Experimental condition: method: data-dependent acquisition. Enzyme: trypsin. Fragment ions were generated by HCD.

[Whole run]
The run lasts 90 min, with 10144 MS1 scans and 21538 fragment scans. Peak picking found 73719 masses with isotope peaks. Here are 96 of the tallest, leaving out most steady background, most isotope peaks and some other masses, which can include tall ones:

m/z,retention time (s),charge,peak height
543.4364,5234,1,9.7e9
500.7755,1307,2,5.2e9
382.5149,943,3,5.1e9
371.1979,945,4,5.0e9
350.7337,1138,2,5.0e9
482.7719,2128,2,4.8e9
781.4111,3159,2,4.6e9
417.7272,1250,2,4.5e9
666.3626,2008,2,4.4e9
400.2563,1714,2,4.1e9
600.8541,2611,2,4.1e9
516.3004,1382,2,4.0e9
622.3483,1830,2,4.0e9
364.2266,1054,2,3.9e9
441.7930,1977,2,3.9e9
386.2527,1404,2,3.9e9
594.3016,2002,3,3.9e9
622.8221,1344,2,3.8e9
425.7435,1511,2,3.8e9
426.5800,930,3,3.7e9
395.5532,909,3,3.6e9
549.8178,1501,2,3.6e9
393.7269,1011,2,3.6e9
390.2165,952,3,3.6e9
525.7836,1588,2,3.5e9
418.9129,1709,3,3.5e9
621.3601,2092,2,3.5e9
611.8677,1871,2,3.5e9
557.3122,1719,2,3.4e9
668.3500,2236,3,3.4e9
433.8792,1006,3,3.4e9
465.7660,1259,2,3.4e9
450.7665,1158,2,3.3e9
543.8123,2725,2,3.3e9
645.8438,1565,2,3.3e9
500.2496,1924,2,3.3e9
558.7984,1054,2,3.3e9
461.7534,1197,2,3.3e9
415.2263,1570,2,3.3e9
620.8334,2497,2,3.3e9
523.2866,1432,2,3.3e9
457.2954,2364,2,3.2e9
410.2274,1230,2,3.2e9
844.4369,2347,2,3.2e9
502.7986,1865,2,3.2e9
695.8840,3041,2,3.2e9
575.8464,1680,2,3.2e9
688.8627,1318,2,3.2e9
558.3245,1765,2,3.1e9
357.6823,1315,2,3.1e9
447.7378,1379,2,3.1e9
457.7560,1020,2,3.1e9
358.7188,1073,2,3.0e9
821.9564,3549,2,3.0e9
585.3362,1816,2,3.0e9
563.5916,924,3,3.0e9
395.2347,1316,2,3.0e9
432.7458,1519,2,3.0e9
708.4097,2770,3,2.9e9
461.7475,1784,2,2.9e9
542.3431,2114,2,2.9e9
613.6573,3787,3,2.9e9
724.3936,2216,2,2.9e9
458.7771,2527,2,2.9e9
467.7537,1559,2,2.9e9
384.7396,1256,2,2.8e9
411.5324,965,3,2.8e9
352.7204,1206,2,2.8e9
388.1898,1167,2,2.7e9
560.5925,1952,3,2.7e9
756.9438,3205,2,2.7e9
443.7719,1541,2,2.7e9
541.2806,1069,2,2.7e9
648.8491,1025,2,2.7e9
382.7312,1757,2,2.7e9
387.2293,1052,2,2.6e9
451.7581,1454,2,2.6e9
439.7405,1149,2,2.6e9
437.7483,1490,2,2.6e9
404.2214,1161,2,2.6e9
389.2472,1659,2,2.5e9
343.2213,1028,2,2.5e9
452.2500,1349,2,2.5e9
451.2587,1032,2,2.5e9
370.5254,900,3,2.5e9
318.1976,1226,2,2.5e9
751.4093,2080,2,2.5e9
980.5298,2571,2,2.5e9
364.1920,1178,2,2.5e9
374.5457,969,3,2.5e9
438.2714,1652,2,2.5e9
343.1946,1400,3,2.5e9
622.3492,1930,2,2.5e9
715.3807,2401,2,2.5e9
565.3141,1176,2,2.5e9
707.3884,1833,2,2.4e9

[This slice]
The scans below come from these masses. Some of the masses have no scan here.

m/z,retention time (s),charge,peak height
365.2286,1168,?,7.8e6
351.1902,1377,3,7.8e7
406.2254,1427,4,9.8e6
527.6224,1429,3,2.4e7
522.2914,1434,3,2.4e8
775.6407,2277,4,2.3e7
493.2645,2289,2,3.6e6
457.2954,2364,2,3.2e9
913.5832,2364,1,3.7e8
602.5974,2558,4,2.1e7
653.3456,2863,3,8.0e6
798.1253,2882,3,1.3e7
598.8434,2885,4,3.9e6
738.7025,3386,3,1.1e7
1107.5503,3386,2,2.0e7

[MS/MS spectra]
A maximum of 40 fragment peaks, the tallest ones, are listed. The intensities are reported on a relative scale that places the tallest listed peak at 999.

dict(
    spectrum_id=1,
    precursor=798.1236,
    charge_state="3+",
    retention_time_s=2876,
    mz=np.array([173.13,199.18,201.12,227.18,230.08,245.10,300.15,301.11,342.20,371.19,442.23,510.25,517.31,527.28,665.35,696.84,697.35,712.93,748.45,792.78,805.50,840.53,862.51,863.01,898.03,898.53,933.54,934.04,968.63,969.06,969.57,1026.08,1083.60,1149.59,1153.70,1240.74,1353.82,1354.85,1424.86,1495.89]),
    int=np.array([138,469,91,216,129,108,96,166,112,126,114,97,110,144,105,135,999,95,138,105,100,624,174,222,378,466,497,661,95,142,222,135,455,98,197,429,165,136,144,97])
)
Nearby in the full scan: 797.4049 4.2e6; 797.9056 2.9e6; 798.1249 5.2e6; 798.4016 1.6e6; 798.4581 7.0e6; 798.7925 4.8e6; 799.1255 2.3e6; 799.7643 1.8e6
Fragment assignments:
- 517.31: y4
- 840.53: y7
- 968.63: y8
- 1153.70: y10
- 1240.74: y11
- 1353.82: y12
- 1424.86: y13
- 712.93: y13²⁺
- 1495.89: y14
- 748.45: y14²⁺
- 862.51: y16²⁺
- 898.03: y17²⁺
- 933.54: y18²⁺
- 969.06: y19²⁺
- 1026.08: y20²⁺
- 1083.60: y21²⁺
- 227.18: b2
- 342.20: b3
- 527.28: b5
- 510.25: b5-NH3
- 199.18: a2
- 173.13: internal IS-CO
- 201.12: internal IS
- 230.08: internal DN
- 300.15: internal ADL
- 301.11: internal DNA
- 371.19: internal AADL
- 863.01: y16²⁺+i
- 898.53: y17²⁺+i
- 934.04: y18²⁺+i
- 969.57: y19²⁺+i
Matches:
1. LLDNAAADLAAISGQKPLITK[+42.0106]AR - likely

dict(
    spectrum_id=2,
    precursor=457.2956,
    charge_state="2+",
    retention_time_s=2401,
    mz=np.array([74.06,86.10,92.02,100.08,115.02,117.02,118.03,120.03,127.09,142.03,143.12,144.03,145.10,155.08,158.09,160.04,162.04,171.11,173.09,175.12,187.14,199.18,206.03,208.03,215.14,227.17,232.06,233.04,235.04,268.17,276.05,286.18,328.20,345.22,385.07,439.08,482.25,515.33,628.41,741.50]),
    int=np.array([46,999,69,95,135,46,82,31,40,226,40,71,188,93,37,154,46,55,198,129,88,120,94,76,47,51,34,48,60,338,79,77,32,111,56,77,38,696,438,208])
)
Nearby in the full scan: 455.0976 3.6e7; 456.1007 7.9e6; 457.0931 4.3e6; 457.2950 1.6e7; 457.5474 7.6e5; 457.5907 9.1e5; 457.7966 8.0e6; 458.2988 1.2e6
Fragment assignments:
- 175.12: y1
- 345.22: y3
- 515.33: y5
- 628.41: y6
- 741.50: y7
- 173.09: b2
- 286.18: b3
- 158.09: y1-NH3
- 328.20: y3-NH3
- 155.08: b2-H2O
- 268.17: b3-H2O
- 145.10: a2
- 143.12: internal LG-CO
- 171.11: internal LG
- 187.14: internal TL-CO
- 199.18: internal LL-CO
- 215.14: internal TL
- 227.17: internal LL
- 74.06: imm. T
- 86.10: imm. L/I
Matches:
1. ATLLGLGLR - near certain

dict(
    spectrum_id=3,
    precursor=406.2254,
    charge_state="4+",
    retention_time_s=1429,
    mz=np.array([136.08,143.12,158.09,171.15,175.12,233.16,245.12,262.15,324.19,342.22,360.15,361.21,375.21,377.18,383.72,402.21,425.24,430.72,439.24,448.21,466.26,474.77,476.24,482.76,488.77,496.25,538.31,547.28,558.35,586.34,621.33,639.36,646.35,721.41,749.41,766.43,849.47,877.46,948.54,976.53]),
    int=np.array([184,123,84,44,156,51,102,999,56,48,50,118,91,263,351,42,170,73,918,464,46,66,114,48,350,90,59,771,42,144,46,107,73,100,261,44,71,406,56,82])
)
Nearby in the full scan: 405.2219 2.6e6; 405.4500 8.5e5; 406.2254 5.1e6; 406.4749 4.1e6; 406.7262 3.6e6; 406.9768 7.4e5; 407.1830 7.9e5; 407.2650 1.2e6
Fragment assignments:
- 175.12: y1
- 262.15: y2
- 377.18: y3
- 448.21: y4
- 547.28: y5
- 646.35: y6
- 342.22: b2
- 586.34: b4
- 749.41: b5
- 375.21: b5²⁺
- 877.46: b6
- 439.24: b6²⁺
- 976.53: b7
- 488.77: b7²⁺
- 538.31: b8²⁺
- 158.09: y1-NH3
- 245.12: y2-NH3
- 360.15: y3-NH3
- 430.72: b6-NH3²⁺
- 558.35: a4
- 721.41: a5
- 849.47: a6
- 948.54: a7
- 136.08: imm. Y
Matches:
1. [+57.0215]-KRPFYQVVVADSR - toss-up
2. K[+57.0215]RPFYQVVVADSR - long shot
Too few site-determining ions to place the modification firmly.

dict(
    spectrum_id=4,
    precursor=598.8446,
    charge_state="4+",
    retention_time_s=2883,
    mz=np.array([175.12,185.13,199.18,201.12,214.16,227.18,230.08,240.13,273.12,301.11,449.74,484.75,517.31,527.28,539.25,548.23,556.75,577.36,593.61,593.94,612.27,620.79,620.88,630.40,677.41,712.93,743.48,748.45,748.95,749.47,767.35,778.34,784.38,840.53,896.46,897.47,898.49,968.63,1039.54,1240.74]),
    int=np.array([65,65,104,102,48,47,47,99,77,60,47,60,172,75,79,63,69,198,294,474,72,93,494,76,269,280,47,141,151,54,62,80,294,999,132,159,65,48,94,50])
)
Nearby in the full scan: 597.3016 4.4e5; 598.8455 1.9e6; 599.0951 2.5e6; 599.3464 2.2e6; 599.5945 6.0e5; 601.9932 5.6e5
Fragment assignments:
- 175.12: y1
- 517.31: y4
- 743.48: y6
- 840.53: y7
- 968.63: y8
- 577.36: y10²⁺
- 1240.74: y11
- 620.88: y11²⁺
- 677.41: y12²⁺
- 712.93: y13²⁺
- 748.45: y14²⁺
- 227.18: b2
- 527.28: b5
- 784.38: b8
- 897.47: b9
- 1039.54: b11
- 767.35: b8-NH3
- 199.18: a2
- 185.13: internal LA
- 201.12: internal IS
- 230.08: internal DN
- 273.12: internal SGQ
- 301.11: internal DNA
- 748.95: y14²⁺+i
Matches:
1. LLDNAAADLAAISGQKPLITK[+42.0106]AR - very likely

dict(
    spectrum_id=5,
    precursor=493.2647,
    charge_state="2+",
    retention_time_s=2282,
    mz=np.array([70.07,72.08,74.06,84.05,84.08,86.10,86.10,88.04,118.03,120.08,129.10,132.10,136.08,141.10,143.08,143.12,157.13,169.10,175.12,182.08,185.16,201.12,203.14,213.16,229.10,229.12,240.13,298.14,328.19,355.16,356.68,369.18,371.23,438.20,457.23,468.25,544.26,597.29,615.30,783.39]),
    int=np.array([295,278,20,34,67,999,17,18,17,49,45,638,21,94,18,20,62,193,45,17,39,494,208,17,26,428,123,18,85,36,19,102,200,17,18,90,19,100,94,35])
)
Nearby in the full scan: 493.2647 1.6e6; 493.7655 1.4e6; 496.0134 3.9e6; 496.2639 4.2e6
Fragment assignments:
- 132.10: y1
- 203.14: y2
- 371.23: y4
- 229.12: b2
- 328.19: b3
- 457.23: b4
- 544.26: b5
- 615.30: b6
- 783.39: b8
- 597.29: b6-H2O
- 88.04: a1
- 201.12: a2
- 141.10: internal AP-CO
- 143.08: internal AA
- 169.10: internal AP
- 185.16: internal LV-CO
- 213.16: internal LV
- 240.13: internal APA
- 70.07: imm. P
- 72.08: imm. V
- 84.05: imm. E-H2O
- 86.10: imm. L/I
Matches:
1. DLVESAPAAL - near certain

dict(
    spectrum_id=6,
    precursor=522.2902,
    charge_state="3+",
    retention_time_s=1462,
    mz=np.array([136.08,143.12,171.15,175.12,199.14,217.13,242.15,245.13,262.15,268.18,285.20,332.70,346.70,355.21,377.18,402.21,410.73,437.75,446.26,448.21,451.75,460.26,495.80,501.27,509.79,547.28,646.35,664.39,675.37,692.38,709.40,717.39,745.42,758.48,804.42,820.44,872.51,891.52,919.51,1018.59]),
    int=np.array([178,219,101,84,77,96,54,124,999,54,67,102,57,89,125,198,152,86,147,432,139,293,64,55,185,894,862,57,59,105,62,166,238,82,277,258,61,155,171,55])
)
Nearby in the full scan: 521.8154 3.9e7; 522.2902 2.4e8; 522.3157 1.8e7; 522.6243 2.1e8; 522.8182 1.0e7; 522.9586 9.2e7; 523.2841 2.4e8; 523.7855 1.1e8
Fragment assignments:
- 175.12: y1
- 262.15: y2
- 377.18: y3
- 448.21: y4
- 547.28: y5
- 646.35: y6
- 745.42: y7
- 285.20: b2
- 692.38: b5
- 346.70: b5²⁺
- 820.44: b6
- 410.73: b6²⁺
- 919.51: b7
- 460.26: b7²⁺
- 1018.59: b8
- 509.79: b8²⁺
- 245.13: y2-NH3
- 268.18: b2-NH3
- 675.37: b5-NH3
- 402.21: b6-NH3²⁺
- 451.75: b7-NH3²⁺
- 664.39: a5
- 891.52: a7
- 171.15: internal VV-CO
- 199.14: internal VV
- 136.08: imm. Y
Matches:
1. KRPFYQVVVADSR - near certain

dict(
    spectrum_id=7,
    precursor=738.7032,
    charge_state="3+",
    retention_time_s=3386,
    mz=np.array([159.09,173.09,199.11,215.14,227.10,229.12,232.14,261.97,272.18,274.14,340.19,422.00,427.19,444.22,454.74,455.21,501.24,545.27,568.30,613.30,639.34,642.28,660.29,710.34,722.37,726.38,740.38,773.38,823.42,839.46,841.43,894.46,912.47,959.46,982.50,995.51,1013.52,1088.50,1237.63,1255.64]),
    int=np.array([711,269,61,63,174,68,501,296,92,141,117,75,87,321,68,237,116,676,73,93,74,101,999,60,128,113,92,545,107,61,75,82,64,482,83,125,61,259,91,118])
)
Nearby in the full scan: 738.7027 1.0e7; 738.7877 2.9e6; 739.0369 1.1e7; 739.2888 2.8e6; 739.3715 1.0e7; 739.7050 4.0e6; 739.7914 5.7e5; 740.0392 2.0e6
Fragment assignments:
- 232.14: y2
- 444.22: y4
- 545.27: y5
- 660.29: y6
- 773.38: y7
- 959.46: y8
- 1088.50: y9
- 173.09: b2
- 274.14: b3
- 841.43: b8
- 912.47: b9
- 1013.52: b10
- 1255.64: b12
- 427.19: y4-NH3
- 642.28: y6-H2O
- 710.34: b7-H2O
- 823.42: b8-H2O
- 894.46: b9-H2O
- 995.51: b10-H2O
- 1237.63: b12-H2O
- 199.11: internal TP
- 215.14: internal TL
- 227.10: internal PE
- 229.12: internal ID
- 340.19: internal PEI
- 455.21: internal PEID
- 568.30: internal PEIDL
- 639.34: internal PEIDLA
- 159.09: imm. W
Matches:
1. TATPEIDLATLEWIDTPDGR - near certain

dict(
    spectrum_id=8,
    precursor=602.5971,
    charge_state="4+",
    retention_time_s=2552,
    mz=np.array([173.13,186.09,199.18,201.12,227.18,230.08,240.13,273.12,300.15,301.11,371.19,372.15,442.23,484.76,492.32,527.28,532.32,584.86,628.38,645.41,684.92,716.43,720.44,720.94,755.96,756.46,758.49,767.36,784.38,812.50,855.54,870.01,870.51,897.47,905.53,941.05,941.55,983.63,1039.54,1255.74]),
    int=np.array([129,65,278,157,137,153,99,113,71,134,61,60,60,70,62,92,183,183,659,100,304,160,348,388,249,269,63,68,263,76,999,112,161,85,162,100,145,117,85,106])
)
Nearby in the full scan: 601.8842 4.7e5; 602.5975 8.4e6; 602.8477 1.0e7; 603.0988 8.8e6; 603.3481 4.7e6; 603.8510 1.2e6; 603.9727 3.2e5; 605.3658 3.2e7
Against scan 4, this peptide measures about 15.01 Da heavier. Recurring here: scan 4's b2, b5, b8, b9 and b11. Shifted by that mass, divided by the ion's charge: scan 4's y4 to 532.32, y6 to 758.49, y7 to 855.54, y8 to 983.63, y10²⁺ to 584.86.
Fragment assignments:
- 532.32: y4
- 645.41: y5
- 758.49: y6
- 855.54: y7
- 983.63: y8
- 492.32: y8²⁺
- 584.86: y10²⁺
- 1255.74: y11
- 628.38: y11²⁺
- 684.92: y12²⁺
- 720.44: y13²⁺
- 755.96: y14²⁺
- 812.50: y15²⁺
- 870.01: y16²⁺
- 905.53: y17²⁺
- 941.05: y18²⁺
- 227.18: b2
- 527.28: b5
- 784.38: b8
- 897.47: b9
- 1039.54: b11
- 767.36: b8-NH3
- 199.18: a2
- 173.13: internal IS-CO
- 186.09: internal NA
- 201.12: internal IS
- 230.08: internal DN
- 273.12: internal SGQ
- 300.15: internal ADL
- 301.11: internal DNA
- 371.19: internal AADL
- 372.15: internal DNAA
- 720.94: y13²⁺+i
- 756.46: y14²⁺+i
- 870.51: y16²⁺+i
- 941.55: y18²⁺+i
Matches:
1. LLDNAAADLAAISGQKPLITK[+57.0215]AR - likely

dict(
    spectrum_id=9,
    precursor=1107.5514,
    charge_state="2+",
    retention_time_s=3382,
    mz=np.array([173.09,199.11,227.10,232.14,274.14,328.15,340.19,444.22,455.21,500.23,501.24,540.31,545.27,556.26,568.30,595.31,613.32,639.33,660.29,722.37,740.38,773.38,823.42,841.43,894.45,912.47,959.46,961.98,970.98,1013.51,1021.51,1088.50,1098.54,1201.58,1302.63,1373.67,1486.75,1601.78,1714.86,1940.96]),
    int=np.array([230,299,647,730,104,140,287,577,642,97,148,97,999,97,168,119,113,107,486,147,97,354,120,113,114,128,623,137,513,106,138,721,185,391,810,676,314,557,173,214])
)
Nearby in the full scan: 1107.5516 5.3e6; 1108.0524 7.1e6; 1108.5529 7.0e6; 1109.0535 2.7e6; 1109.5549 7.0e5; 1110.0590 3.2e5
Same neutral mass as scan 7, at another charge and at about the same time. The peaks in common include scan 7's b10, y2, y4, y5, y6, y7, y8 and y9.
Fragment assignments:
- 232.14: y2
- 444.22: y4
- 545.27: y5
- 660.29: y6
- 773.38: y7
- 959.46: y8
- 1088.50: y9
- 1201.58: y10
- 1302.63: y11
- 1373.67: y12
- 1486.75: y13
- 1601.78: y14
- 1714.86: y15
- 1940.96: y17
- 970.98: y17²⁺
- 1021.51: y18²⁺
- 173.09: b2
- 274.14: b3
- 500.23: b5
- 613.32: b6
- 841.43: b8
- 912.47: b9
- 1013.51: b10
- 961.98: y17-H2O²⁺
- 595.31: b6-H2O
- 823.42: b8-H2O
- 894.45: b9-H2O
- 1098.54: parent-H2O²⁺
- 199.11: internal TP
- 227.10: internal PE
- 328.15: internal TPE
- 340.19: internal PEI
- 455.21: internal PEID
- 568.30: internal PEIDL
- 639.33: internal PEIDLA
Matches:
1. TATPEIDLATLEWIDTPDGR - near certain

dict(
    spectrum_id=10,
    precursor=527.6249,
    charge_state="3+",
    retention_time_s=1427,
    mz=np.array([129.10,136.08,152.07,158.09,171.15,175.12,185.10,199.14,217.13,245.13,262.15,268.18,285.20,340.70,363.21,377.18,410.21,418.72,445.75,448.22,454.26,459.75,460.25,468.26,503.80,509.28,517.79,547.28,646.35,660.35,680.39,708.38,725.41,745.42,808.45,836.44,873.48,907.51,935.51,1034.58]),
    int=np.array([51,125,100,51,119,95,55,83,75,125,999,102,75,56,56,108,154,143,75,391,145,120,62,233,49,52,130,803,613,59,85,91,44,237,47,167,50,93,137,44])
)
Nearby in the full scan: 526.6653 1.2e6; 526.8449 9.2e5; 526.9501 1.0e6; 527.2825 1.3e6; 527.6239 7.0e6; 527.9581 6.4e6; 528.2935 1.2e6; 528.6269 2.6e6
Compared with scan 6, this peptide measures about 16.00 Da heavier. The peaks in common include scan 6's b2, y1, y2, y3, y4, y5, y6 and y7. Moved by the same mass, divided by the ion's charge: that scan's b5 to 708.38, b6 to 836.44, b6²⁺ to 418.72, b7 to 935.51, b7²⁺ to 468.26.
Fragment assignments:
- 175.12: y1
- 262.15: y2
- 377.18: y3
- 448.22: y4
- 547.28: y5
- 646.35: y6
- 745.42: y7
- 873.48: y8
- 285.20: b2
- 708.38: b5
- 836.44: b6
- 418.72: b6²⁺
- 935.51: b7
- 468.26: b7²⁺
- 1034.58: b8
- 517.79: b8²⁺
- 158.09: y1-NH3
- 245.13: y2-NH3
- 268.18: b2-NH3
- 410.21: b6-NH3²⁺
- 459.75: b7-NH3²⁺
- 509.28: b8-NH3²⁺
- 680.39: a5
- 808.45: a6
- 907.51: a7
- 171.15: internal VV-CO
- 199.14: internal VV
- 136.08: imm. Y
Matches:
1. KRP[+15.9949]FYQVVVADSR - likely

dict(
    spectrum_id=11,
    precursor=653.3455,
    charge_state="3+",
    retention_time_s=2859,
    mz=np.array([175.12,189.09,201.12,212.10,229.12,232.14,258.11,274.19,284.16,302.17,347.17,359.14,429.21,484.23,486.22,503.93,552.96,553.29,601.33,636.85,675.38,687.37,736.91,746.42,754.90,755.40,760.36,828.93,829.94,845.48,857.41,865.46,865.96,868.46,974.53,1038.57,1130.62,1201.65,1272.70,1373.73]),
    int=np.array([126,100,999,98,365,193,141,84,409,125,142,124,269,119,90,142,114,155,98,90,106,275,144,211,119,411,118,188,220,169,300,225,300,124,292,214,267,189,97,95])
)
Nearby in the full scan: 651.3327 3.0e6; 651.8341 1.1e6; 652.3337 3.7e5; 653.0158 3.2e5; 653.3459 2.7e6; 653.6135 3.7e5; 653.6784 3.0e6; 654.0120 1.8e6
Fragment assignments:
- 175.12: y1
- 274.19: y2
- 675.38: y5
- 746.42: y6
- 845.48: y7
- 974.53: y8
- 1130.62: y10
- 1201.65: y11
- 601.33: y11²⁺
- 1272.70: y12
- 636.85: y12²⁺
- 1373.73: y13
- 687.37: y13²⁺
- 736.91: y14²⁺
- 829.94: y16²⁺
- 865.46: y17²⁺
- 229.12: b2
- 486.22: b5
- 201.12: a2
- 258.11: internal ADA
- 865.96: y17²⁺+i
Matches:
1. DIADAVTAAGVEVAK[+57.0215]SEVR - toss-up
2. DIADAVTAAGVEVAKSE[+57.0215]VR - long shot
Too few site-determining ions to place the modification firmly.

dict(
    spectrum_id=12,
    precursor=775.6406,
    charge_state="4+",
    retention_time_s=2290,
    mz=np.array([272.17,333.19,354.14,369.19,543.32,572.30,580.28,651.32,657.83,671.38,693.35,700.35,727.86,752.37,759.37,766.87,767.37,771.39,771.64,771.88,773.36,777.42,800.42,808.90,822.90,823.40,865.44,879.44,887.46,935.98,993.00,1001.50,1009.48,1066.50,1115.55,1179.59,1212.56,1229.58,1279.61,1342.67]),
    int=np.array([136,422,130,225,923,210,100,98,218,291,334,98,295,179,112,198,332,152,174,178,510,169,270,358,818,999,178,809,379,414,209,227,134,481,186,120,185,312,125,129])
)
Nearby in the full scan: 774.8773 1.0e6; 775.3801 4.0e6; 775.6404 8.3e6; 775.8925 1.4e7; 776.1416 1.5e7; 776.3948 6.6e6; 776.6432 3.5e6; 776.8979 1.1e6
Fragment assignments:
- 333.19: y3
- 543.32: y5
- 272.17: y5²⁺
- 671.38: y6
- 800.42: y7
- 887.46: y8
- 1001.50: y9
- 1115.55: y10
- 1229.58: y11
- 1342.67: y12
- 369.19: b3
- 572.30: b10²⁺
- 657.83: b12²⁺
- 693.35: b13²⁺
- 773.36: b14²⁺
- 822.90: b15²⁺
- 879.44: b16²⁺
- 935.98: b17²⁺
- 993.00: b18²⁺
- 700.35: b19³⁺
- 767.37: b21³⁺
- 1212.56: y11-NH3
- 771.39: parent-NH3⁴⁺
- 771.64: parent-NH3⁴⁺+i
- 771.88: parent-NH3⁴⁺+2i
Matches:
1. RPDGSVIRFDGNAC[+57.0215]VILNNNSEQPIGTR - toss-up
2. RPDGSVIRFDGNAC[+57.0215]VLLNNNSEQPIGTR - toss-up
Mass alone cannot separate the I and L versions.
Looks chimeric with: QGNALGWATAGGSGFR/2 at m/z 775.38, with y6 580.28, y7 651.32, y8 752.37, y9 823.40, y10 1009.48, y11 1066.50, y12 1179.59

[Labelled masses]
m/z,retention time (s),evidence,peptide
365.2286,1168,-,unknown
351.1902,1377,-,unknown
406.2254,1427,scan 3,[+57.0215]-KRPFYQVVVADSR (only a guess)
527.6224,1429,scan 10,KRP[+15.9949]FYQVVVADSR (uncertain)
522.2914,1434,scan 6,KRPFYQVVVADSR
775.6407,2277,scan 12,RPDGSVIRFDGNAC[+57.0215]VILNNNSEQPIGTR (I or L uncertain)
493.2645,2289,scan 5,DLVESAPAAL
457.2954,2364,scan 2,ATLLGLGLR
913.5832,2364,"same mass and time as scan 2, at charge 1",ATLLGLGLR
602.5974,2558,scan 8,LLDNAAADLAAISGQKPLITK[+57.0215]AR (uncertain)
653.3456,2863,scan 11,DIADAVTAAGVEVAK[+57.0215]SEVR (only a guess)
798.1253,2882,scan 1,LLDNAAADLAAISGQKPLITK[+42.0106]AR (uncertain)
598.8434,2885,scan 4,LLDNAAADLAAISGQKPLITK[+42.0106]AR
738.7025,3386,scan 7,TATPEIDLATLEWIDTPDGR
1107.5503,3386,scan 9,TATPEIDLATLEWIDTPDGR